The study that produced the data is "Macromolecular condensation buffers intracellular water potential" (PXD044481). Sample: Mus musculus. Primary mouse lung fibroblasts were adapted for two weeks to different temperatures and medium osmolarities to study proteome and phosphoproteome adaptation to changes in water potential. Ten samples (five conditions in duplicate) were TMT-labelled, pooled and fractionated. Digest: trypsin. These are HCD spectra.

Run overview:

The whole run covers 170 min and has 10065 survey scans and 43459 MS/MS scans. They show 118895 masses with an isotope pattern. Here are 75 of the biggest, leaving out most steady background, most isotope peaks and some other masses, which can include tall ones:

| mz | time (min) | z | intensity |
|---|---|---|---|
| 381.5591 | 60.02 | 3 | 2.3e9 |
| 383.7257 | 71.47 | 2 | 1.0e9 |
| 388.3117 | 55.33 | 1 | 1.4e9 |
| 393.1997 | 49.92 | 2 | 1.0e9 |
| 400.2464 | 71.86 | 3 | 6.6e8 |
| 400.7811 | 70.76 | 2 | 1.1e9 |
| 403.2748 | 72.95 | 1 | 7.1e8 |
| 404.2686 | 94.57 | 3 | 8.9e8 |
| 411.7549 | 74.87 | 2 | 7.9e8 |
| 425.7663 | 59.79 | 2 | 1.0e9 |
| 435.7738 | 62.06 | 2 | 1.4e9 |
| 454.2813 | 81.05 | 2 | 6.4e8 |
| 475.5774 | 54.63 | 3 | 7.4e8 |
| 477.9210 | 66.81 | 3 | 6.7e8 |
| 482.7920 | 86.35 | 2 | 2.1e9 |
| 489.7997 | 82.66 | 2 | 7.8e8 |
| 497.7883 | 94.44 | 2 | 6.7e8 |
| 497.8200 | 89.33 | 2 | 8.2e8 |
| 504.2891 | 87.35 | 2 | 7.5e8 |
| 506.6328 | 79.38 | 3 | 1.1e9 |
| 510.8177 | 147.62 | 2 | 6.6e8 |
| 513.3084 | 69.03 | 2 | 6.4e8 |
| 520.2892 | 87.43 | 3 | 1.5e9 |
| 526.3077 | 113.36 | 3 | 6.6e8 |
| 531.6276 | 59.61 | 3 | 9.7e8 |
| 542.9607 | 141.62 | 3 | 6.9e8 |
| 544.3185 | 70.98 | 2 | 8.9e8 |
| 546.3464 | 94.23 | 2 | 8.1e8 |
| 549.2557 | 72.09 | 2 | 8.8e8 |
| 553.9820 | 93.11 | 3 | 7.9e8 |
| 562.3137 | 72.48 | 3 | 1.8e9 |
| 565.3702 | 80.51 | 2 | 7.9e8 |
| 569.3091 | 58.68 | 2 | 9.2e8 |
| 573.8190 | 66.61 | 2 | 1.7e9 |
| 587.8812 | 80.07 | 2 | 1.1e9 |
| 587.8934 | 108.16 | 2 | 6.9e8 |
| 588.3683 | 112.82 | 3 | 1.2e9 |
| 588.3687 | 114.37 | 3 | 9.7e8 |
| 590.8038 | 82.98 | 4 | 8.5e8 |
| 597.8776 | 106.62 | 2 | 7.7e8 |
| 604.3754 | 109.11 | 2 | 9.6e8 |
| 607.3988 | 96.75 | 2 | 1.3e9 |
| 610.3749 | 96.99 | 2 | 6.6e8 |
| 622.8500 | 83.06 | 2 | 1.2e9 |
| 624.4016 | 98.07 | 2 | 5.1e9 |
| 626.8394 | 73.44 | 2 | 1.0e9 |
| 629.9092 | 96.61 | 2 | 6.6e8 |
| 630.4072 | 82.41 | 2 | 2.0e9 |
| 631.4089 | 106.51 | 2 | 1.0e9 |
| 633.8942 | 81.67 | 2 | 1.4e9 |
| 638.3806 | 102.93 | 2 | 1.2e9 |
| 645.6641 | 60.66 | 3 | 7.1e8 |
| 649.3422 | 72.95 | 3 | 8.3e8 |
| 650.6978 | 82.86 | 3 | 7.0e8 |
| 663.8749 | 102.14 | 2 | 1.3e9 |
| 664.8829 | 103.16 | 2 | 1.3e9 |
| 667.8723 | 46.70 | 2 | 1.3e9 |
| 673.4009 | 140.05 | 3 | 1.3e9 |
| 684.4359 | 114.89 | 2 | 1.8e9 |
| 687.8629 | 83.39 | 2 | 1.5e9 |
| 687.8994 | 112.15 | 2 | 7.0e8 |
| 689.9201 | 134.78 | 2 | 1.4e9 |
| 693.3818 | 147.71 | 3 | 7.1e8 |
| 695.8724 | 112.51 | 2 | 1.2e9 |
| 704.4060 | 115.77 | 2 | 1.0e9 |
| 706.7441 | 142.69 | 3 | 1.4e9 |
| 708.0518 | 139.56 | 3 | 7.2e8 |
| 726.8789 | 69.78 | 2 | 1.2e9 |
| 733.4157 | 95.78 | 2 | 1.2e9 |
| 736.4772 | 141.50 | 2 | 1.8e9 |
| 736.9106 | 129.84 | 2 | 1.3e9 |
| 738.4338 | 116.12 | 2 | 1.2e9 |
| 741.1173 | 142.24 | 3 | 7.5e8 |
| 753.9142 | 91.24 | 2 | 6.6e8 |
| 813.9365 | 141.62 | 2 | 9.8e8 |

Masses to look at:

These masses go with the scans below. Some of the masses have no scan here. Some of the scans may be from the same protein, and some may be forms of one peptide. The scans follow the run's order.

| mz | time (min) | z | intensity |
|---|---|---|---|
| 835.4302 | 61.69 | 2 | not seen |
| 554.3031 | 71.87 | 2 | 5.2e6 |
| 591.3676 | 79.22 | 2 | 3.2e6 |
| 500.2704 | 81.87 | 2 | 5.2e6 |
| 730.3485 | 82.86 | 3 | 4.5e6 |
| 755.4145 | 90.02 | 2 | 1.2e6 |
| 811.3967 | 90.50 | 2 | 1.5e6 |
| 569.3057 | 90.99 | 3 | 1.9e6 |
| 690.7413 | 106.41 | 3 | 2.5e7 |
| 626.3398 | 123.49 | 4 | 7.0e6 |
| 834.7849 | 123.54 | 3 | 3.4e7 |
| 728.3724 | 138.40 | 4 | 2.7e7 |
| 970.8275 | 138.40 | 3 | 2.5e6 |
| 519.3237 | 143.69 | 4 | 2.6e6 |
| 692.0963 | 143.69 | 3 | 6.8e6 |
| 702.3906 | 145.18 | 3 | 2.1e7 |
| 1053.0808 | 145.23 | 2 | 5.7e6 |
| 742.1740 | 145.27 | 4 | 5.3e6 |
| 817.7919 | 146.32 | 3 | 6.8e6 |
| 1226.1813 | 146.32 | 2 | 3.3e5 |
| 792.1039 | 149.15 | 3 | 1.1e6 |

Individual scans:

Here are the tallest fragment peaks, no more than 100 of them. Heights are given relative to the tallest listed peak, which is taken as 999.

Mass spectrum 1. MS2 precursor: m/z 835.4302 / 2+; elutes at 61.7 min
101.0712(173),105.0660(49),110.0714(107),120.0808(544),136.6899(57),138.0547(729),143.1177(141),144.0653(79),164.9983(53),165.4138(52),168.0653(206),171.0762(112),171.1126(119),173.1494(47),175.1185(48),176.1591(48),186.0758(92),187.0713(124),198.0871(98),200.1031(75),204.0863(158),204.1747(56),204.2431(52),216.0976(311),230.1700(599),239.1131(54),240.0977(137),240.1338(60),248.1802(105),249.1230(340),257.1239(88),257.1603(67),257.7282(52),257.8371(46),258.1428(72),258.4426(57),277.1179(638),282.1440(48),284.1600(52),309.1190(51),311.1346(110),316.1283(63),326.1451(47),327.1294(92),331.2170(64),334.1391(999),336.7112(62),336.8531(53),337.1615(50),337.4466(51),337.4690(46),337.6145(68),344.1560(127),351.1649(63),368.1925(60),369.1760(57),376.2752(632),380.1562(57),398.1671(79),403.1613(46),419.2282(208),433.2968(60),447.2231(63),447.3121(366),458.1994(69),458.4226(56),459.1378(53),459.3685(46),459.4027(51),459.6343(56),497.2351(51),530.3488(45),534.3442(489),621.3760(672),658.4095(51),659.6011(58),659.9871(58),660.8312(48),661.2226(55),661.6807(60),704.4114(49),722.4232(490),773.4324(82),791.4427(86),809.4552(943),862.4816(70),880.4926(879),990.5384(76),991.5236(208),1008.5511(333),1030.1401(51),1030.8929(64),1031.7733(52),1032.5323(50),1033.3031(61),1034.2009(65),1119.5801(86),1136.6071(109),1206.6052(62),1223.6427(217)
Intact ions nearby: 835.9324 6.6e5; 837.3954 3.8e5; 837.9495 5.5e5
Plausible peptides:
  FEGLSQQASTSSAK(tmt), confident
Source protein: Arf-GAP with SH3 domain, ANK repeat and PH domain-containing protein 1 (Asap1, Q9QWY8)
Peak labels: {"Q immonium": 101.0712, "F immonium": 120.0808, "internal GL-CO": 143.1177, "internal GL": 171.1126, "internal EG": 187.0713, "internal SQ-H2O": 198.0871, "internal QA": 200.1031, "internal SQ": 216.0976, "intact tag": 230.1700, "internal GLS-H2O": 240.1338, "a2+": 249.1230, "internal QQ": 257.1239, "internal GLS": 258.1428, "b2+": 277.1179, "b3-H2O+": 316.1283, "internal SQQ-H2O": 326.1451, "b3+": 334.1391, "internal SQQ": 344.1560, "y1+": 376.2752, "a4+": 419.2282, "b4+": 447.2231, "y2+": 447.3121, "y3+": 534.3442, "y4+": 621.3760, "y5-H2O+": 704.4114, "y5+": 722.4232, "y6-H2O+": 791.4427, "y6+": 809.4552, "y7-H2O+": 862.4816, "y7+": 880.4926, "y8-H2O+": 990.5384, "y8-NH3+": 991.5236, "y8+": 1008.5511, "y9-NH3+": 1119.5801, "y9+": 1136.6071, "y10-NH3+": 1206.6052, "y10+": 1223.6427}

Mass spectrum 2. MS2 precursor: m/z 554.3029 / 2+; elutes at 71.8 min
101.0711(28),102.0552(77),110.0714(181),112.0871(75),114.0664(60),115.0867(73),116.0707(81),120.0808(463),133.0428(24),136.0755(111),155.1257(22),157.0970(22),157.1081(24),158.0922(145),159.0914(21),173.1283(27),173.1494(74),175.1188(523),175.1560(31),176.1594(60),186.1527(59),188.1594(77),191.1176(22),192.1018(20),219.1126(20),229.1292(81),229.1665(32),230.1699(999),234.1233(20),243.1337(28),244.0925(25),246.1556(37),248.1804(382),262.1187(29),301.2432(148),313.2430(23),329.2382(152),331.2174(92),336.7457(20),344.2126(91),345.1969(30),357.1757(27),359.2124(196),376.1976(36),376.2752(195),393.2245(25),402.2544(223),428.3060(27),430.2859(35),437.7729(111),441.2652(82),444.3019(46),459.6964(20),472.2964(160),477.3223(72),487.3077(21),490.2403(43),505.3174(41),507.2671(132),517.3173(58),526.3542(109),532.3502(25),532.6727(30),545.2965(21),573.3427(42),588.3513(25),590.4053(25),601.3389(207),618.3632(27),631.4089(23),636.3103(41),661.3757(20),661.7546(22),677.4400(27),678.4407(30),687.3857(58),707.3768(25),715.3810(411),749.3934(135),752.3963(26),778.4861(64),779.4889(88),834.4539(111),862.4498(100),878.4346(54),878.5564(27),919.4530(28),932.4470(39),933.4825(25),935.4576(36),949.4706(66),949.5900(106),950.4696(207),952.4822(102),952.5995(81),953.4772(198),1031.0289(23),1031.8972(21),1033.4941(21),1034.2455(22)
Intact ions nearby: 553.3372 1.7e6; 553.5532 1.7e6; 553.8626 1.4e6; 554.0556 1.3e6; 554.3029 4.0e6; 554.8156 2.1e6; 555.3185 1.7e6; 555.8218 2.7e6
Plausible peptides:
  (tmt)-EIENFAR, confident
Source protein: Glutathione peroxidase 7 (Gpx7, Q99LJ6)
Peak labels: {"E immonium": 102.0552, "R-NH3 immonium": 112.0871, "F immonium": 120.0808, "y1-H2O+": 157.1081, "y1-NH3+": 158.0922, "y1+": 175.1188, "y2-NH3+": 229.1292, "intact tag": 230.1699, "y2+": 246.1556, "a1+": 331.2174, "internal IEN": 357.1757, "b1+": 359.2124, "y3-NH3+": 376.1976, "y3+": 393.2245, "a2+": 444.3019, "b2+": 472.2964, "y4-NH3+": 490.2403, "y4+": 507.2671, "precursor-H2O++": 545.2965, "a3+": 573.3427, "b3+": 601.3389, "y5+": 636.3103, "a4+": 687.3857, "b4+": 715.3810, "y6+": 749.3934, "a5+": 834.4539, "b5+": 862.4498, "b6+": 933.4825}

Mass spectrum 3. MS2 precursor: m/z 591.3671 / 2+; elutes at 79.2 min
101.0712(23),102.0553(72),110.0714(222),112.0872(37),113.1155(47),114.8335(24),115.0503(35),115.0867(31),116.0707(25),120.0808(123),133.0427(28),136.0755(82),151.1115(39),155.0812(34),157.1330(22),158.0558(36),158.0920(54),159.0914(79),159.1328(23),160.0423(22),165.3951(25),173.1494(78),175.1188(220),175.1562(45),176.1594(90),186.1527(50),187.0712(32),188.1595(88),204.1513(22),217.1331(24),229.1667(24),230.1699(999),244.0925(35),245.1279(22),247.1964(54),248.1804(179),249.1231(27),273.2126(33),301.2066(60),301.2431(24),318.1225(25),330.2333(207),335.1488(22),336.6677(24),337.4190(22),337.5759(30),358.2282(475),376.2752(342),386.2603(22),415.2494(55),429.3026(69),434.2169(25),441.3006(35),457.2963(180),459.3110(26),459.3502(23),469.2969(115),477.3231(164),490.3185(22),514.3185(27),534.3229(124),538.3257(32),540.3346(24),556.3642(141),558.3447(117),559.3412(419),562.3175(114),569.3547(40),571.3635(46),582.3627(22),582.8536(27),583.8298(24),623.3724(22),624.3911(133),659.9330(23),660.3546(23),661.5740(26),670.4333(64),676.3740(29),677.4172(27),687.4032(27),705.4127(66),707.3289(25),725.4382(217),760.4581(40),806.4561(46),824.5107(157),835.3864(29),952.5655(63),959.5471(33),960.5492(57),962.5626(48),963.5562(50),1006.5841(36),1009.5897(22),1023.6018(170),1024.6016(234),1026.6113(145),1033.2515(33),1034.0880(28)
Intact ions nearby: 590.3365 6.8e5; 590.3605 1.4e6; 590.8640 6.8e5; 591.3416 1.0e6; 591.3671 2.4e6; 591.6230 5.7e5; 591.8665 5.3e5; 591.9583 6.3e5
Plausible peptides: unknown
Part of the spectrum fits: (tmt)-APAPGEGEGASWVC(cam)R, 3+, precursor 591.62. Ions: y1+ 175.1188, y2+ 335.1488, y3+ 434.2169, b3+ 469.2969, b5+ 623.3724, y5+ 707.3289, y7+ 835.3864

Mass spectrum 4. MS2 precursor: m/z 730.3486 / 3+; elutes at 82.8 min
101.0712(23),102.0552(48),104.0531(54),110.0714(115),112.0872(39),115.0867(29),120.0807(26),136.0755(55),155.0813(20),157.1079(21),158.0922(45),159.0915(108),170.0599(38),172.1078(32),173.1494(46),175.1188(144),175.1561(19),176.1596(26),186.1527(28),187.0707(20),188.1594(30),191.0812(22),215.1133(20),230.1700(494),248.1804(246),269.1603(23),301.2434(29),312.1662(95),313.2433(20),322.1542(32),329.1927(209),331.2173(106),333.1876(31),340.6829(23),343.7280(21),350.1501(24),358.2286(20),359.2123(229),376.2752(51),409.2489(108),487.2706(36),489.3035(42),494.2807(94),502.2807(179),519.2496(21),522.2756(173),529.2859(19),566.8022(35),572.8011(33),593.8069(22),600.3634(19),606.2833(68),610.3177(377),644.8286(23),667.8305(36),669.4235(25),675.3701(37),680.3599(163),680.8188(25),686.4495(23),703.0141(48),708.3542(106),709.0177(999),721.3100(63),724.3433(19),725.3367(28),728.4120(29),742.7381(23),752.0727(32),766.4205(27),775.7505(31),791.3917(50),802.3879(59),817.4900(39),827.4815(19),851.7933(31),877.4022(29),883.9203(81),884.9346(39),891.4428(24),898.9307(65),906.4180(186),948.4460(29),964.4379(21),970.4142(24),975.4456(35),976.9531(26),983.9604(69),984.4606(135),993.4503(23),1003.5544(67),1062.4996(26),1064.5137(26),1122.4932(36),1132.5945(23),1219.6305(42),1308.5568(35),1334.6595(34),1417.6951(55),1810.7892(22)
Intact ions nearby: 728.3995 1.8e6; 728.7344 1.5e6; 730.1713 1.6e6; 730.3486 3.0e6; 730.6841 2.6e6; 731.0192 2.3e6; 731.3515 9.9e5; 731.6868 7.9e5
Plausible peptides:
  (tmt)-EYWM(ox)DSEGEMK(tmt)PGR, confident
Source protein: Activated RNA polymerase II transcriptional coactivator p15 (Sub1, P11031)
Peak labels: {"E immonium": 102.0552, "M immonium": 104.0531, "R-NH3 immonium": 112.0872, "Y immonium": 136.0755, "y1-H2O+": 157.1079, "y1-NH3+": 158.0922, "W immonium": 159.0915, "y1+": 175.1188, "y2-NH3+": 215.1133, "intact tag": 230.1700, "y3-NH3+": 312.1662, "y3+": 329.1927, "a1+": 331.2173, "y4++": 343.7280, "b1+": 359.2123, "y5++": 409.2489, "a2+": 494.2807, "y7++": 502.2807, "b2+": 522.2756, "y8++": 566.8022, "y9++": 610.3177, "y10++": 667.8305, "y4-NH3+": 669.4235, "internal GEMK(tmt)": 675.3701, "a3+": 680.3599, "y4+": 686.4495, "b3+": 708.3542, "precursor-CH4SO+++": 709.0177, "precursor-H2O+++": 724.3433, "b4-CH4SO+": 791.3917, "y5+": 817.4900, "b5-CH4SO+": 906.4180, "b5+": 970.4142, "b6-CH4SO+": 993.4503, "y7+": 1003.5544, "b7-CH4SO+": 1122.4932, "y8+": 1132.5945, "y9+": 1219.6305, "b9-CH4SO+": 1308.5568, "y10+": 1334.6595, "y11-CH4SO+": 1417.6951}

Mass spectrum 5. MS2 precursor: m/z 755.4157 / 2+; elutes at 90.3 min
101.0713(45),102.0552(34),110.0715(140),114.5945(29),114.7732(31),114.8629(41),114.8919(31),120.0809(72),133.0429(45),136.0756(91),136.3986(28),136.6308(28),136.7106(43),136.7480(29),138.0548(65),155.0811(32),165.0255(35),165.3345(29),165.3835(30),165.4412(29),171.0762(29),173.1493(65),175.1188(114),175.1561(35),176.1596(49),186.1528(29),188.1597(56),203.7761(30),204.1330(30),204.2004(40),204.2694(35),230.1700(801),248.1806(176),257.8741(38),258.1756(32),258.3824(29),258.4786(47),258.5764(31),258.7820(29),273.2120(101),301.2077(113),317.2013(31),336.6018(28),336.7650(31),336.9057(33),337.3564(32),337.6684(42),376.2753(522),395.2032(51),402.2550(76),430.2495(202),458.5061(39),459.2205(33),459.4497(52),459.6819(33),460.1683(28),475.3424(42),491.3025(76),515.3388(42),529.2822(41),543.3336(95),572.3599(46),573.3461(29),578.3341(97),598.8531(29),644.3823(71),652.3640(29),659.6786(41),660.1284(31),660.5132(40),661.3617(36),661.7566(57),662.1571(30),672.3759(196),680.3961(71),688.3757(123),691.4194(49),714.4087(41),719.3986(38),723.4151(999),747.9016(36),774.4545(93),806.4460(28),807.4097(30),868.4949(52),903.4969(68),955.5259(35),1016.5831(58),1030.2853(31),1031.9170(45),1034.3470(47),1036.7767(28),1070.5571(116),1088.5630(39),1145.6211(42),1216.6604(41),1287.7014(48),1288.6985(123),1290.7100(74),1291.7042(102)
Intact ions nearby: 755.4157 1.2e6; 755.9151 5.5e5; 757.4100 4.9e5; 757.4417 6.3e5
Plausible peptides:
  (tmt)-AELEM(ox)LSDK(tmt), confident
Source protein: Utrophin (Utrn, E9Q6R7)
Peak labels: {"E immonium": 102.0552, "intact tag": 230.1700, "a1+": 273.2120, "b1+": 301.2077, "y1+": 376.2753, "a2+": 402.2550, "b2+": 430.2495, "y2+": 491.3025, "a3+": 515.3388, "b3+": 543.3336, "y3+": 578.3341, "a4+": 644.3823, "b4+": 672.3759, "y4+": 691.4194, "precursor-CH4SO++": 723.4151, "y5-CH4SO+": 774.4545, "b6-CH4SO+": 868.4949, "y6-CH4SO+": 903.4969, "b7-CH4SO+": 955.5259, "y7-CH4SO+": 1016.5831, "b8-CH4SO+": 1070.5571, "y8-CH4SO+": 1145.6211}

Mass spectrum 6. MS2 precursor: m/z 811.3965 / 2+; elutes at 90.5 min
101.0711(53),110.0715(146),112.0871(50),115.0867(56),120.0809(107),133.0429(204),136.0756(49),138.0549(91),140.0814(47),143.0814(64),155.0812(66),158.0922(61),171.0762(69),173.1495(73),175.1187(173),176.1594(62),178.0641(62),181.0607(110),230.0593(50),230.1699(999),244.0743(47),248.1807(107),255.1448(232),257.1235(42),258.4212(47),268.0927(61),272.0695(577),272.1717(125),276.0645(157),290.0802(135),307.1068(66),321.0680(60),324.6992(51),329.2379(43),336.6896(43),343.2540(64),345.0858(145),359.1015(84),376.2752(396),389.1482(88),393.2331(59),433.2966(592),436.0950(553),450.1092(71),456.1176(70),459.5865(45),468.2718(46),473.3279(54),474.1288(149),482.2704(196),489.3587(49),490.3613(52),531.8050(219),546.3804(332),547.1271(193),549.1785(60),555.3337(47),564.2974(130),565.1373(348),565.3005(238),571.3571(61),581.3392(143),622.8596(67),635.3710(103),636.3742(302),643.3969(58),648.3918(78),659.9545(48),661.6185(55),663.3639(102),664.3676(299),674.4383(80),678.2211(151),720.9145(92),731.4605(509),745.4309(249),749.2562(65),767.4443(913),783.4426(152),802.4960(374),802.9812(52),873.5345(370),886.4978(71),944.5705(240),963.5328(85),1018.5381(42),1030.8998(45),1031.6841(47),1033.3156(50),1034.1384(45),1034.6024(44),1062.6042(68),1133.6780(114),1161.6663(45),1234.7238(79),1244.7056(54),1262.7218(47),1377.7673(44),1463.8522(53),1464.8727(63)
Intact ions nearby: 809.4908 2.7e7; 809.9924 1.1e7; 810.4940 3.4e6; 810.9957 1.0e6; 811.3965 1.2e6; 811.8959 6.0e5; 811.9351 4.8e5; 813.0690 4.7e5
Plausible peptides:
  (ac)-SC(cam)C(cam)DLAAAGQLGK(tmt), confident
Source protein: Neurochondrin (Ncdn, Q9Z0E0)
Peak labels: {"Q immonium": 101.0711, "C(cam) immonium": 133.0429, "intact tag": 230.1699, "internal AGQ": 257.1235, "b2-H2O+": 272.0695, "b2+": 290.0802, "y1+": 376.2752, "internal C(cam)DL": 389.1482, "y2+": 433.2966, "internal C(cam)C(cam)D": 436.0950, "b3+": 450.1092, "y3+": 546.3804, "b4-H2O+": 547.1271, "internal C(cam)C(cam)DL": 549.1785, "b4+": 565.1373, "y4+": 674.4383, "b5+": 678.2211, "y5+": 731.4605, "b6+": 749.2562, "y6+": 802.4960, "y7+": 873.5345, "y8+": 944.5705}

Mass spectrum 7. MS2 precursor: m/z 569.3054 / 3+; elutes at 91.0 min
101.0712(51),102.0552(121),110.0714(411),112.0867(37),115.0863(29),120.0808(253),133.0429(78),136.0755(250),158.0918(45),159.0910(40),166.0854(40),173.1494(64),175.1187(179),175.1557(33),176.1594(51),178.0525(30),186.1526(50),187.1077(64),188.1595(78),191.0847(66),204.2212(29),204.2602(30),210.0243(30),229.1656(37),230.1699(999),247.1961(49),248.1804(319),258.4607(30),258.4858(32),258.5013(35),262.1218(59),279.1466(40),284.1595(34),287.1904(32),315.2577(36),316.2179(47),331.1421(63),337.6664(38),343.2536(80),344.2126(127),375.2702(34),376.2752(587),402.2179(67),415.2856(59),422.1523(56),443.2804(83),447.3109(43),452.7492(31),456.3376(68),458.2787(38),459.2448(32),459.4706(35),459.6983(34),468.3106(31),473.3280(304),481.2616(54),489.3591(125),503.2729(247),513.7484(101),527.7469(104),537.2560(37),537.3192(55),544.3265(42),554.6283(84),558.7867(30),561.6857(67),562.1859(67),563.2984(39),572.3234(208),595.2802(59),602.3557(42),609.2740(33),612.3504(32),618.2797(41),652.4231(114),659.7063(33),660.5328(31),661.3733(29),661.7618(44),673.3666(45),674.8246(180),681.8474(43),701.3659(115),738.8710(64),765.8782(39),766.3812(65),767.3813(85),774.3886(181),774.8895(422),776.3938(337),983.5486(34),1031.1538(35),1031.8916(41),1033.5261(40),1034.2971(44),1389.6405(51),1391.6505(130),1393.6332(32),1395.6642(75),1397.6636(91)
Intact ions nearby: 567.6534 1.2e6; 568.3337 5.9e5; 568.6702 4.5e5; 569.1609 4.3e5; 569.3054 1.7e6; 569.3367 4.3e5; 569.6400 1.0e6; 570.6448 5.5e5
Plausible peptides:
  (tmt)-NVEETTEYLK(tmt) + a sodium ion in place of a proton (+21.982 Da) (site open), fairly confident
Source protein: Utrophin (Utrn, E9Q6R7)
Peak labels: {"E immonium": 102.0552, "Y immonium": 136.0755, "intact tag": 230.1699, "a1+": 316.2179, "b1+": 344.2126, "y1+": 376.2752, "a2+": 415.2856, "b2+": 443.2804, "y5++": 452.7492, "y2+": 489.3591, "y6++": 503.2729, "a3+": 544.3265, "y7-H2O++": 558.7867, "precursor-H2O+++": 563.2984, "b3+": 572.3234, "y3+": 652.4231, "a4+": 673.3666, "y9++": 681.8474, "b4+": 701.3659}

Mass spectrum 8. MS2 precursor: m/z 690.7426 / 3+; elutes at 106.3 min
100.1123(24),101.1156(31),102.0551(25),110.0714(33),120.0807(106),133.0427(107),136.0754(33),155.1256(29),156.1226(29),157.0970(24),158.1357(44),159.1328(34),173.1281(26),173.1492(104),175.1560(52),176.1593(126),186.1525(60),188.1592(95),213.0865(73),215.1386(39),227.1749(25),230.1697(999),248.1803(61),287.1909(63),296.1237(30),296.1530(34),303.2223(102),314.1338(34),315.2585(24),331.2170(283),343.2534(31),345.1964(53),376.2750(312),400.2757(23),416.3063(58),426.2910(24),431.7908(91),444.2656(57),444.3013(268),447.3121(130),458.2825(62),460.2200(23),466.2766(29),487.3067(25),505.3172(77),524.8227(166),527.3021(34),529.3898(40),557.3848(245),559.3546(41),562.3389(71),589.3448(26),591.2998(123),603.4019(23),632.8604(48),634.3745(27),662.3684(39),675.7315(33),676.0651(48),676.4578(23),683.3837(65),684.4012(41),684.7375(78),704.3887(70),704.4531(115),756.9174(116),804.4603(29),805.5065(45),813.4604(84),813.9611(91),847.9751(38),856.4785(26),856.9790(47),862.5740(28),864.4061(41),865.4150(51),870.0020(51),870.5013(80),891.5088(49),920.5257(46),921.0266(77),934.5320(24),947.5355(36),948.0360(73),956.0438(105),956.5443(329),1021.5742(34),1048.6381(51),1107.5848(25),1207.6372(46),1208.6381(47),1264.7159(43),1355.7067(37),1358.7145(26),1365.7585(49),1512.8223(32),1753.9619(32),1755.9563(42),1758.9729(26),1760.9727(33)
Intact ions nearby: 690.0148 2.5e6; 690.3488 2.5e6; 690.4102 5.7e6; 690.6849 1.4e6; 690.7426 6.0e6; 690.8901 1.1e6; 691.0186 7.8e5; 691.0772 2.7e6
Plausible peptides:
  (tmt)-TLLFTSEGEK(tmt)EK(tmt) with an M+1 precursor, confident
Source protein: Carbonic anhydrase 5B, mitochondrial (Ca5b, Q9QZA0)
Peak labels: {"E immonium": 102.0551, "F immonium": 120.0807, "intact tag": 230.1697, "a1+": 303.2223, "b1+": 331.2170, "y1+": 376.2750, "a2+": 416.3063, "b2-H2O+": 426.2910, "y3++": 431.7908, "b2+": 444.3013, "y2-H2O+": 487.3067, "y2+": 505.3172, "y5++": 524.8227, "a3+": 529.3898, "b3+": 557.3848, "y6++": 589.3448, "y7++": 632.8604, "a4+": 676.4578, "y8++": 683.3837, "precursor-H2O+++": 684.4012, "precursor-NH3+++": 684.7375, "b4+": 704.4531, "y9++": 756.9174, "y10-H2O++": 804.4603, "b5+": 805.5065, "y10++": 813.4604, "y10++ M+1": 813.9611, "y3+": 862.5740, "y11++": 870.0020, "y11++ M+1": 870.5013, "b7+": 1021.5742, "y5+": 1048.6381, "b9+": 1207.6372, "b9+ M+1": 1208.6381, "y7+": 1264.7159, "y8+": 1365.7585, "y9+": 1512.8223}

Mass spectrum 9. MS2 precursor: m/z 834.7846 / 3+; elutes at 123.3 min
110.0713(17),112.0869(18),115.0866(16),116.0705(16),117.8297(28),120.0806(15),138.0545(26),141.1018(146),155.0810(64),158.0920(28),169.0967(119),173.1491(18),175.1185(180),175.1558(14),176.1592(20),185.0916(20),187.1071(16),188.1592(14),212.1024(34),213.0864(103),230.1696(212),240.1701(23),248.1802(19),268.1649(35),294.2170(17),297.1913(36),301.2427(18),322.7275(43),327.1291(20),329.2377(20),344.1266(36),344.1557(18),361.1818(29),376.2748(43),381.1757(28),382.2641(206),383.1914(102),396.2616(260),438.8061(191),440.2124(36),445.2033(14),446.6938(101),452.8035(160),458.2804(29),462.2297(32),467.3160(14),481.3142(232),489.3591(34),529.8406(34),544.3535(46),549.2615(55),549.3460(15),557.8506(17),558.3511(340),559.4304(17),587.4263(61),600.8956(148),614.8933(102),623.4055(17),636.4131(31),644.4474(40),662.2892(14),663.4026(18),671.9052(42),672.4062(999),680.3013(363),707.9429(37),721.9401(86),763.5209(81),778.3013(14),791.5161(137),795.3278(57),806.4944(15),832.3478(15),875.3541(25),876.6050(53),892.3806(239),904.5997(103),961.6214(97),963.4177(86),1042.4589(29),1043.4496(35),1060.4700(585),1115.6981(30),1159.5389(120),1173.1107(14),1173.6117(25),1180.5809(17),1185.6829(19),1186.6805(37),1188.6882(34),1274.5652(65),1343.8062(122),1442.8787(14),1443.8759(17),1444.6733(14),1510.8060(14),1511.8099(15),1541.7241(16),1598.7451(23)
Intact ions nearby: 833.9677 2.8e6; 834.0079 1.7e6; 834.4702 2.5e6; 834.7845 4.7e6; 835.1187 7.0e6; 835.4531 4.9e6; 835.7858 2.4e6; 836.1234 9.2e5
Plausible peptides:
  (tmt)-K(tmt)GFIGPGIDVPAPDMSTGER, confident
Source protein: Glutamate dehydrogenase 1, mitochondrial (Glud1, P26443)
Peak labels: {"R-NH3 immonium": 112.0869, "F immonium": 120.0806, "internal PA-CO": 141.1018, "internal GP": 155.0810, "y1-NH3+": 158.0920, "internal PA": 169.0967, "y1+": 175.1185, "internal PD-CO": 185.0916, "internal GPG": 212.1024, "internal PD": 213.0864, "intact tag": 230.1696, "internal IGP": 268.1649, "b1++": 294.2170, "b2++": 322.7275, "internal PDM": 344.1266, "y3-NH3+": 344.1557, "y3+": 361.1818, "internal PAPD": 381.1757, "internal PGID": 383.1914, "b3++": 396.2616, "y4-NH3+": 445.2033, "y8++": 446.6938, "b4++": 452.8035, "y4+": 462.2297, "b5++": 481.3142, "b6++": 529.8406, "y5+": 549.2615, "b7-H2O++": 549.3460, "b7++": 558.3511, "a1+": 559.4304, "b1+": 587.4263, "b8++": 614.8933, "b2+": 644.4474, "y6-H2O+": 662.2892, "b9-H2O++": 663.4026, "b9++": 672.4062, "y6+": 680.3013, "b10++": 721.9401, "a3+": 763.5209, "y7-NH3+": 778.3013, "b3+": 791.5161, "y7+": 795.3278, "y8-NH3+": 875.3541, "a4+": 876.6050, "y8+": 892.3806, "b4+": 904.5997, "b5+": 961.6214, "y9+": 963.4177, "y10-H2O+": 1042.4589, "y10-NH3+": 1043.4496, "y10+": 1060.4700, "b7+": 1115.6981, "y11+": 1159.5389, "y12+": 1274.5652, "b9+": 1343.8062, "b10+": 1442.8787, "b10+ M+1": 1443.8759, "y14+": 1444.6733, "y15+": 1541.7241, "y16+": 1598.7451}

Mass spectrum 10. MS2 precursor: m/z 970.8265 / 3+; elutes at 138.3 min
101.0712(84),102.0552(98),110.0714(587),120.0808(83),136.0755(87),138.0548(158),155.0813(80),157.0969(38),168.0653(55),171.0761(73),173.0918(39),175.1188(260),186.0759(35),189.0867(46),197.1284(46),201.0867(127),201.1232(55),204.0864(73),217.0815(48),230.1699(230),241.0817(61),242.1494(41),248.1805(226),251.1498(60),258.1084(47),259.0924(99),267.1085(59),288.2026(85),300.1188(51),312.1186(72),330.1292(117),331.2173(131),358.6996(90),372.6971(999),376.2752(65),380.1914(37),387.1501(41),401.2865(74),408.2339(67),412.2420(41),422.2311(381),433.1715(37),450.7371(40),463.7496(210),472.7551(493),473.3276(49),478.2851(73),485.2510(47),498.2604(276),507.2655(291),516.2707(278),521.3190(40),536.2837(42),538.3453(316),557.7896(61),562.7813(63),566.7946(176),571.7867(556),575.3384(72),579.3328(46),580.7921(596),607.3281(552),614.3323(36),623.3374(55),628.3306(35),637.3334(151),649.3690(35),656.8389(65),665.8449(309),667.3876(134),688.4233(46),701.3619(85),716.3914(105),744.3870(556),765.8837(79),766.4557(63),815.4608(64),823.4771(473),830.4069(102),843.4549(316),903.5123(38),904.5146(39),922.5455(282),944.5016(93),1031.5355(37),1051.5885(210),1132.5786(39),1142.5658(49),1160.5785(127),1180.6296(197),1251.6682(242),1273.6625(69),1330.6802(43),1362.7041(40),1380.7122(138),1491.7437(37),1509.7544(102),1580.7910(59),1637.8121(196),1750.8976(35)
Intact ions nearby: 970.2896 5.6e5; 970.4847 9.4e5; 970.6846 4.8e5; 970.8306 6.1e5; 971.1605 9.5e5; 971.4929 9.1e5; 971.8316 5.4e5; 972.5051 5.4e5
Plausible peptides:
  (tmt)-TFEHVTSEIGAEEAEEVGVEHLLR, confident
Source protein: 26S proteasome non-ATPase regulatory subunit 7 (Psmd7, P26516)
Peak labels: {"E immonium": 102.0552, "H immonium": 110.0714, "F immonium": 120.0808, "internal VG": 157.0969, "internal TS-H2O": 171.0761, "internal AE-CO": 173.0918, "y1+": 175.1188, "internal TS": 189.0867, "internal AE": 201.0867, "internal VT": 201.1232, "internal SE": 217.0815, "intact tag": 230.1699, "internal EE-H2O": 241.0817, "internal IGA": 242.1494, "internal HL": 251.1498, "internal GAE": 258.1084, "internal EE": 259.0924, "internal EH": 267.1085, "y2+": 288.2026, "internal AEE-H2O": 312.1186, "internal AEE": 330.1292, "b1+": 331.2173, "b4++": 372.6971, "internal EHL": 380.1914, "internal GAEE": 387.1501, "y3+": 401.2865, "y7++": 412.2420, "b5++": 422.2311, "b6-H2O++": 463.7496, "b6++": 472.7551, "b2+": 478.2851, "b7-H2O++": 507.2655, "b7++": 516.2707, "y4-NH3+": 521.3190, "y4+": 538.3453, "b8-H2O++": 571.7867, "a3+": 579.3328, "b8++": 580.7921, "b3+": 607.3281, "b9-H2O++": 628.3306, "b9++": 637.3334, "b10-H2O++": 656.8389, "b10++": 665.8449, "y5+": 667.3876, "b11++": 701.3619, "a4+": 716.3914, "b4+": 744.3870, "b12++": 765.8837, "y6+": 766.4557, "a5+": 815.4608, "y7+": 823.4771, "b13++": 830.4069, "b5+": 843.4549, "y8+": 922.5455, "b6+": 944.5016, "b7+": 1031.5355, "y9+": 1051.5885, "a8+": 1132.5786, "b8-H2O+": 1142.5658, "b8+": 1160.5785, "y10+": 1180.6296, "y11+": 1251.6682, "b9+": 1273.6625, "b10+": 1330.6802, "y12-H2O+": 1362.7041, "y12+": 1380.7122, "y13-H2O+": 1491.7437, "y13+": 1509.7544, "y14+": 1580.7910, "y15+": 1637.8121, "y16+": 1750.8976}

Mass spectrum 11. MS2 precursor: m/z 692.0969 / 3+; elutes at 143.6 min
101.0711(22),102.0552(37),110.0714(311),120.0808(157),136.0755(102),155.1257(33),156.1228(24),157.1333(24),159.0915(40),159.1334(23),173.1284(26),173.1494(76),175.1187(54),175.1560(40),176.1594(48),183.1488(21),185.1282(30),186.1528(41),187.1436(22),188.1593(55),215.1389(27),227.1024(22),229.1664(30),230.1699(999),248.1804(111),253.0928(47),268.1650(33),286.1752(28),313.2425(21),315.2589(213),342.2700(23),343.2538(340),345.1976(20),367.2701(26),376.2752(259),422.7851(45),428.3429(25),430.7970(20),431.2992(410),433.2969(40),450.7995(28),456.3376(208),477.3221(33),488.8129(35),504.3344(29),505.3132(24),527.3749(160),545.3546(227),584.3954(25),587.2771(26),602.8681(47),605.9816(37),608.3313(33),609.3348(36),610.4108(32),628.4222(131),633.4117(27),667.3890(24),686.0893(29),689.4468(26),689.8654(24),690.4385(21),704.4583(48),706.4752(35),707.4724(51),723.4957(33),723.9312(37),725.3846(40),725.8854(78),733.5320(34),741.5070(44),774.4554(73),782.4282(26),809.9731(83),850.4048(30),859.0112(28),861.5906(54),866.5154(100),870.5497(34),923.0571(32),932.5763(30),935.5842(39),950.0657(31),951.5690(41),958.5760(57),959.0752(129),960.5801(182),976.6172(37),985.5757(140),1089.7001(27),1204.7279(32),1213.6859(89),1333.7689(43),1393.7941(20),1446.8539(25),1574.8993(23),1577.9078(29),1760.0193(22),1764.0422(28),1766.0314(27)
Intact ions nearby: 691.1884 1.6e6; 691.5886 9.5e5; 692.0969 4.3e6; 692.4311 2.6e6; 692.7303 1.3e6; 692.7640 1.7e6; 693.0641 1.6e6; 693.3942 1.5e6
Plausible peptides:
  (tmt)-ILATIEDLDQK(tmt)K(tmt), confident
Source protein: Structural maintenance of chromosomes protein 2 (Smc2, Q8CG48)
Peak labels: {"Q immonium": 101.0711, "E immonium": 102.0552, "internal LA-CO": 157.1333, "internal LA": 185.1282, "internal TI-CO": 187.1436, "internal TI": 215.1389, "intact tag": 230.1699, "internal LAT-H2O": 268.1650, "internal LAT": 286.1752, "a1+": 315.2589, "b1+": 343.2538, "y2++": 367.2701, "y1+": 376.2752, "y3-NH3++": 422.7851, "a2+": 428.3429, "y3++": 431.2992, "b2+": 456.3376, "y4++": 488.8129, "b3+": 527.3749, "y5++": 545.3546, "y6++": 602.8681, "b4-H2O+": 610.4108, "b4+": 628.4222, "y7++": 667.3890, "precursor-H2O+++": 686.0893, "b5-H2O+": 723.4957, "y8++": 723.9312, "y2+": 733.5320, "b5+": 741.5070, "y9++": 774.4554, "y10++": 809.9731, "y3+": 861.5906, "y11++": 866.5154, "b6+": 870.5497, "y4+": 976.6172, "b7+": 985.5757, "y5+": 1089.7001, "y6+": 1204.7279, "b9+": 1213.6859, "y7+": 1333.7689, "y8+": 1446.8539}

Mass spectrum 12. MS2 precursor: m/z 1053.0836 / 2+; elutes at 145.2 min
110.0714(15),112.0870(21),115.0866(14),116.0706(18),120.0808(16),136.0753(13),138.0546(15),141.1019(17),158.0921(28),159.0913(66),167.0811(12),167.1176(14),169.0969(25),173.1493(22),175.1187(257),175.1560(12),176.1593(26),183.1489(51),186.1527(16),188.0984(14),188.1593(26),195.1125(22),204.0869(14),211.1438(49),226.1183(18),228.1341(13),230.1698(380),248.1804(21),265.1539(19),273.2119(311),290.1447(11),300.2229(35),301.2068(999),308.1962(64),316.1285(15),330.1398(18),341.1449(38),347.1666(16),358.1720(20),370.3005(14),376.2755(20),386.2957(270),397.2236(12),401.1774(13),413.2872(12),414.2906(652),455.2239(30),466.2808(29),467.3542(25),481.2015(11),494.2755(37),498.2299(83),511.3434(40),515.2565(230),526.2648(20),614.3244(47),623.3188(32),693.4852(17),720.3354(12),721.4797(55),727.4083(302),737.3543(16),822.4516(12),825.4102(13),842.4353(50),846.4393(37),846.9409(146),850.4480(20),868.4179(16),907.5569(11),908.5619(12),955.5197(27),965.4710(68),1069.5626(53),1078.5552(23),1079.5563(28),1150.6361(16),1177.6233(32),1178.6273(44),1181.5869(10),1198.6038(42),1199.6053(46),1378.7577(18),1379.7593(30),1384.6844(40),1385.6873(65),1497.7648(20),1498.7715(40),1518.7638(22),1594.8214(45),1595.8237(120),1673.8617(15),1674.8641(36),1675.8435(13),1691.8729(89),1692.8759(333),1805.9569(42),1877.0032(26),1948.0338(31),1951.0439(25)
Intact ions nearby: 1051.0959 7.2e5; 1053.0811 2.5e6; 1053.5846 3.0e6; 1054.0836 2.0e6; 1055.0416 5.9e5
Plausible peptides:
  (tmt)-ALPPLWENLDLVPAGDR, confident
Source protein: Carbonic anhydrase 5B, mitochondrial (Ca5b, Q9QZA0)
Peak labels: {"R-NH3 immonium": 112.0870, "internal PA-CO": 141.1019, "y1-NH3+": 158.0921, "W immonium": 159.0913, "internal PP-CO": 167.1176, "internal PA": 169.0969, "y1+": 175.1187, "internal LP-CO": 183.1489, "internal PP": 195.1125, "internal LP": 211.1438, "internal PAG": 226.1183, "internal NL": 228.1341, "intact tag": 230.1698, "a1+": 273.2119, "y2+": 290.1447, "b1+": 301.2068, "internal LPP": 308.1962, "internal WE": 316.1285, "y3-NH3+": 330.1398, "internal PAGD": 341.1449, "y3+": 347.1666, "a2+": 386.2957, "internal PLW": 397.2236, "y4-NH3+": 401.1774, "b2+": 414.2906, "internal PPLW": 494.2755, "y5-NH3+": 498.2299, "b3+": 511.3434, "y5+": 515.2565, "internal PLWE": 526.2648, "y6+": 614.3244, "internal PPLWE": 623.3188, "a5+": 693.4852, "b5+": 721.4797, "y7+": 727.4083, "y8-NH3+": 825.4102, "y8+": 842.4353, "y15++": 846.4393, "b6+": 907.5569, "b6+ M+1": 908.5619, "y9+": 955.5197, "y10+": 1069.5626, "b8+": 1150.6361, "y11-NH3+": 1181.5869, "y11+": 1198.6038, "y11+ M+1": 1199.6053, "b10+": 1378.7577, "b10+ M+1": 1379.7593, "y12+": 1384.6844, "y12+ M+1": 1385.6873, "y13+": 1497.7648, "y14+": 1594.8214, "y15-H2O+": 1673.8617, "y15+": 1691.8729}

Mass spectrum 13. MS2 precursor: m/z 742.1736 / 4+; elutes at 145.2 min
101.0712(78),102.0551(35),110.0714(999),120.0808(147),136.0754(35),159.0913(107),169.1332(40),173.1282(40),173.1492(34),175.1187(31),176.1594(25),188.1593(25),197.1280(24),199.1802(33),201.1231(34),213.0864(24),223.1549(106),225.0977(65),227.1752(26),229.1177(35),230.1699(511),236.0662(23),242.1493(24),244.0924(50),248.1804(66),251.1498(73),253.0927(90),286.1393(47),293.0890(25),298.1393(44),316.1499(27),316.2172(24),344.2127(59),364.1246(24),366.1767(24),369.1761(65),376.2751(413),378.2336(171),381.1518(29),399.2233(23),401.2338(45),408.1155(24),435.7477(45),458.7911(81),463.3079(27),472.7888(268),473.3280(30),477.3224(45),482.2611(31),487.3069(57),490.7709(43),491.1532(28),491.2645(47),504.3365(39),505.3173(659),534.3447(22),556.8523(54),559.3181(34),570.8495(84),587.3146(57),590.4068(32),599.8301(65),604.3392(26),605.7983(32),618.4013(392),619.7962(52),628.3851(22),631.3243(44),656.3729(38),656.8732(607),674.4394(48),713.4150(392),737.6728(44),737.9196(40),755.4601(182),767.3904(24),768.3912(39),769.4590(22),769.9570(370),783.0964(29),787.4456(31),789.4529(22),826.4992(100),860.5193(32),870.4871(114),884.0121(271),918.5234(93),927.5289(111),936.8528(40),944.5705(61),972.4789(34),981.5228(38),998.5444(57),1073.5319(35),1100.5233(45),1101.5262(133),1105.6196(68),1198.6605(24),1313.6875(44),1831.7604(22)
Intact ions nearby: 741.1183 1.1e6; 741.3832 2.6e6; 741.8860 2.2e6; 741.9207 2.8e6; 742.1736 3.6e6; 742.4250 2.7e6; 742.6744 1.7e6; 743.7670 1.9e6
Plausible peptides:
  (tmt)-NGWK(tmt)PVGDLLIDSLQDHIEK(tmt) with an M+1 precursor, confident
Source protein: Utrophin (Utrn, E9Q6R7)
Peak labels: {"Q immonium": 101.0712, "E immonium": 102.0551, "H immonium": 110.0714, "W immonium": 159.0913, "internal PV-CO": 169.1332, "internal SL-CO": 173.1282, "internal PV": 197.1280, "internal LL-CO": 199.1802, "internal SL": 201.1231, "internal HI-CO": 223.1549, "internal DH-CO": 225.0977, "internal LL": 227.1752, "internal DL": 229.1177, "intact tag": 230.1699, "internal LQ": 242.1493, "internal QD": 244.0924, "internal HI": 251.1498, "internal DH": 253.0927, "internal GDL": 286.1393, "internal IDS-H2O": 298.1393, "internal IDS": 316.1499, "a1+": 316.2172, "b1+": 344.2127, "internal DHI": 366.1767, "internal PVGD": 369.1761, "y1+": 376.2751, "y4++": 378.2336, "internal QDH": 381.1518, "internal GDLL": 399.2233, "b2+": 401.2338, "y5++": 435.7477, "b4++": 472.7888, "internal PVGDL": 482.2611, "y2-H2O+": 487.3069, "y6-H2O++": 490.7709, "y6-NH3++": 491.2645, "y2+": 505.3173, "a3+": 559.3181, "b6++": 570.8495, "b3+": 587.3146, "y8++": 599.8301, "y3+": 618.4013, "b8++": 656.8732, "b9++": 713.4150, "precursor-NH3++++": 737.6728, "precursor-NH3++++ M+1": 737.9196, "y4+": 755.4601, "b10++": 769.9570, "b17+++": 783.0964, "b11++": 826.4992, "y5+": 870.4871, "b12++": 884.0121, "b13-H2O++": 918.5234, "b13++": 927.5289, "b4+": 944.5705, "y6-NH3+": 981.5228, "y6+": 998.5444, "b16++": 1105.6196, "y8+": 1198.6605, "y9+": 1313.6875}

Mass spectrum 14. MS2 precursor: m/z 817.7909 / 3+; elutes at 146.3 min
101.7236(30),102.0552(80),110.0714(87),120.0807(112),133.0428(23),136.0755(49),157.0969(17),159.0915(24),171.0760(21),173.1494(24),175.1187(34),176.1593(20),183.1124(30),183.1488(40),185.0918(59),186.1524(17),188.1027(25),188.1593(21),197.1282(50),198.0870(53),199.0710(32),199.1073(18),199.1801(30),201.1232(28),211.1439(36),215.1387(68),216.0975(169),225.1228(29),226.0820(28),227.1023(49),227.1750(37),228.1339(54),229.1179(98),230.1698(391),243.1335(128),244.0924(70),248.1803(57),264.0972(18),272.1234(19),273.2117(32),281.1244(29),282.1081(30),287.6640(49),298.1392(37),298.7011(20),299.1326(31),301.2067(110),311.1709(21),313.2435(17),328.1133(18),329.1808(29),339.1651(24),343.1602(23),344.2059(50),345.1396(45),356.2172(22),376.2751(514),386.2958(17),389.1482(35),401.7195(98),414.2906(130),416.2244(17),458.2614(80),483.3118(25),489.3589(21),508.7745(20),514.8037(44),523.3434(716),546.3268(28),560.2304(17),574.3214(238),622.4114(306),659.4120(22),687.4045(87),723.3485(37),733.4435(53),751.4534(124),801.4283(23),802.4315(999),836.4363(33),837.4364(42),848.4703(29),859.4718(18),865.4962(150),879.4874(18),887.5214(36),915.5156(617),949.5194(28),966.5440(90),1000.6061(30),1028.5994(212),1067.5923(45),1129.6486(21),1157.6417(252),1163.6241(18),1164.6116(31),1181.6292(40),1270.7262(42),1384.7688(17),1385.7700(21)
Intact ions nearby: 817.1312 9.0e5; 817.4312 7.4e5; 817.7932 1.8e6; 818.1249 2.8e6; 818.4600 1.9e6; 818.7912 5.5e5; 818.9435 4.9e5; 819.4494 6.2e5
Plausible peptides:
  (tmt)-ALC(cam)LDLLELNTTNEVFK(tmt), confident
Source protein: Utrophin (Utrn, E9Q6R7)
Peak labels: {"E immonium": 102.0552, "F immonium": 120.0807, "C(cam) immonium": 133.0428, "internal NT-CO": 188.1027, "internal NT-H2O": 198.0870, "internal LL-CO": 199.1801, "internal LD-CO": 201.1232, "internal LE-CO": 215.1387, "internal NT": 216.0975, "internal LE-H2O": 225.1228, "internal NE-H2O": 226.0820, "internal LL": 227.1750, "internal LN": 228.1339, "internal LD": 229.1179, "intact tag": 230.1698, "internal LE": 243.1335, "internal NE": 244.0924, "a1+": 273.2117, "b1+": 301.2067, "internal LNT-H2O": 311.1709, "internal LNT": 329.1808, "internal NEV": 343.1602, "internal TNE": 345.1396, "internal LLE": 356.2172, "y1+": 376.2751, "a2+": 386.2958, "internal C(cam)LD": 389.1482, "b2+": 414.2906, "y2+": 523.3434, "a3+": 546.3268, "b3+": 574.3214, "y3+": 622.4114, "a4+": 659.4120, "b4+": 687.4045, "y4-H2O+": 733.4435, "y4+": 751.4534, "b5+": 802.4315, "y5-NH3+": 848.4703, "y5+": 865.4962, "a6+": 887.5214, "b6+": 915.5156, "y6-NH3+": 949.5194, "y6+": 966.5440, "a7+": 1000.6061, "b7+": 1028.5994, "y7+": 1067.5923, "a8+": 1129.6486, "b8+": 1157.6417, "y8-H2O+": 1163.6241, "y8-NH3+": 1164.6116, "y8+": 1181.6292, "b9+": 1270.7262, "b10+": 1384.7688, "b10+ M+1": 1385.7700}

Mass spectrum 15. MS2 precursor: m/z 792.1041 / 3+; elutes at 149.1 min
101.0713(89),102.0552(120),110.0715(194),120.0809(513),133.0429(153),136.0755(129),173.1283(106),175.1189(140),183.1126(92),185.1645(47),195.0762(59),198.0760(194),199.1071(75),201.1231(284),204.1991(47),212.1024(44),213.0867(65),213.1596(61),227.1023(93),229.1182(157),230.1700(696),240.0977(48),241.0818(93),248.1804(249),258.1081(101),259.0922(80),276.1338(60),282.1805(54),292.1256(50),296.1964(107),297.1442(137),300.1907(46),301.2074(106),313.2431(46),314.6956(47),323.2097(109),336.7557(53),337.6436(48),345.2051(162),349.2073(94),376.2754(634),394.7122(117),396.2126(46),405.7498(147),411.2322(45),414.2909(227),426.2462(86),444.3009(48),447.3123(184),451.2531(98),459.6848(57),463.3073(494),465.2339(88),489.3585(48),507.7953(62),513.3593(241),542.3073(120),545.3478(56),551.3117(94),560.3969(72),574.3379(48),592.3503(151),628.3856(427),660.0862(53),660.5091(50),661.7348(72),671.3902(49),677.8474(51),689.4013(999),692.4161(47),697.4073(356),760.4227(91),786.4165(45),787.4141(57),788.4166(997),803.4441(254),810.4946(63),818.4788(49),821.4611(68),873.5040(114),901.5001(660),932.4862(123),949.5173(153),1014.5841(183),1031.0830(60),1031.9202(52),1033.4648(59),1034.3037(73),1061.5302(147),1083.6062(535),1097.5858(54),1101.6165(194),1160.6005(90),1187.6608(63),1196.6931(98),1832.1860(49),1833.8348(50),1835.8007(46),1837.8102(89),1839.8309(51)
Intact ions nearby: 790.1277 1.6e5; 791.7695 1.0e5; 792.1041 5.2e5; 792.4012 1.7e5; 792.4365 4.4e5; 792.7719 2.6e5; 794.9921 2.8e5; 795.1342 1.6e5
Plausible peptides:
  (tmt)-AIVDC(cam)IISIVEENPESK(tmt), confident
Source protein: Coatomer subunit gamma-2 (Copg2, Q9QXK3)
Peak labels: {"E immonium": 102.0552, "C(cam) immonium": 133.0429, "internal IS-CO": 173.1283, "internal IS-H2O": 183.1126, "internal IV-CO": 185.1645, "internal PE-CO": 199.1071, "internal IS": 201.1231, "internal NP": 212.1024, "internal IV": 213.1596, "internal PE": 227.1023, "internal VE": 229.1182, "intact tag": 230.1700, "internal EE-H2O": 241.0818, "internal EE": 259.0922, "internal SIV-H2O": 282.1805, "internal SIV": 300.1907, "b1+": 301.2074, "y4++": 345.2051, "y1+": 376.2754, "b2+": 414.2909, "y2+": 463.3073, "b3+": 513.3593, "y3-H2O+": 574.3379, "y3+": 592.3503, "b4+": 628.3856, "y4-H2O+": 671.3902, "y4+": 689.4013, "a5+": 760.4227, "b5+": 788.4166, "y5+": 803.4441, "a6+": 873.5040, "b6+": 901.5001, "y6+": 932.4862, "b7+": 1014.5841, "y7+": 1061.5302, "b8-H2O+": 1083.6062, "b8+": 1101.6165, "y8+": 1160.6005, "b9-H2O+": 1196.6931}

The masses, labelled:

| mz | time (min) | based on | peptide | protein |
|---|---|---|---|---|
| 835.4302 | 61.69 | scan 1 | FEGLSQQASTSSAK(tmt) | Asap1 |
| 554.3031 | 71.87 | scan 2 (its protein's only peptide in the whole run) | (tmt)-EIENFAR | Gpx7 (rests on one peptide) |
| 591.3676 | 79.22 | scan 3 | unassigned | - |
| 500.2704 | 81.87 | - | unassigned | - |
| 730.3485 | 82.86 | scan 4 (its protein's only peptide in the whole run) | (tmt)-EYWM(ox)DSEGEMK(tmt)PGR | Sub1 (rests on one peptide) |
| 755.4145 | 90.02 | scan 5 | (tmt)-AELEM(ox)LSDK(tmt) | Utrn |
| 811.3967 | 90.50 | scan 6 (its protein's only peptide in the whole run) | (ac)-SC(cam)C(cam)DLAAAGQLGK(tmt) | Ncdn (rests on one peptide) |
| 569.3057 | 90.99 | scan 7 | (tmt)-NVEETTEYLK(tmt), carrying a sodium ion in place of a proton (+21.982 Da) at an undetermined site | Utrn |
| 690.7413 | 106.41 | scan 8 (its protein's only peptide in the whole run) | (tmt)-TLLFTSEGEK(tmt)EK(tmt) with an M+1 precursor | Ca5b (rests on one peptide) |
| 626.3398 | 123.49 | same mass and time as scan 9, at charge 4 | (tmt)-K(tmt)GFIGPGIDVPAPDMSTGER | Glud1 |
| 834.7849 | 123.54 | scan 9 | (tmt)-K(tmt)GFIGPGIDVPAPDMSTGER | Glud1 |
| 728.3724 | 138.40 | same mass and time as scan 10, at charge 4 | (tmt)-TFEHVTSEIGAEEAEEVGVEHLLR | Psmd7 |
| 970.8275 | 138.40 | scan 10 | (tmt)-TFEHVTSEIGAEEAEEVGVEHLLR | Psmd7 |
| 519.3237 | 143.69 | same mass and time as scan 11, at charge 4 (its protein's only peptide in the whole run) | (tmt)-ILATIEDLDQK(tmt)K(tmt) | Smc2 (rests on one peptide) |
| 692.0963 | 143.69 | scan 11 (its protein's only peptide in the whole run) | (tmt)-ILATIEDLDQK(tmt)K(tmt) | Smc2 (rests on one peptide) |
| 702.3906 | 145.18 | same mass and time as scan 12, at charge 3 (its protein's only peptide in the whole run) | (tmt)-ALPPLWENLDLVPAGDR | Ca5b (rests on one peptide) |
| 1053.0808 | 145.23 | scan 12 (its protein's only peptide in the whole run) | (tmt)-ALPPLWENLDLVPAGDR | Ca5b (rests on one peptide) |
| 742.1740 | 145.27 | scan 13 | (tmt)-NGWK(tmt)PVGDLLIDSLQDHIEK(tmt) with an M+1 precursor | Utrn |
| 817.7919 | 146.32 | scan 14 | (tmt)-ALC(cam)LDLLELNTTNEVFK(tmt) | Utrn |
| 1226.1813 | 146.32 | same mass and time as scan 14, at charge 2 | (tmt)-ALC(cam)LDLLELNTTNEVFK(tmt) | Utrn |
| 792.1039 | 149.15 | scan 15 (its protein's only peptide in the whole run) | (tmt)-AIVDC(cam)IISIVEENPESK(tmt) | Copg2 (rests on one peptide) |

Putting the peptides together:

- Scans 5, 7, 13 and 14: 4 peptides of Utrophin (Utrn, E9Q6R7). These scans cover residues 2142-2150, 2410-2419, 2713-2732 and 2873-2889 of its 3430 residues.
- Scans 8 and 12: 2 peptides of Carbonic anhydrase 5B, mitochondrial (Ca5b, Q9QZA0). These scans cover residues 47-63 and 264-275 of its 317 residues.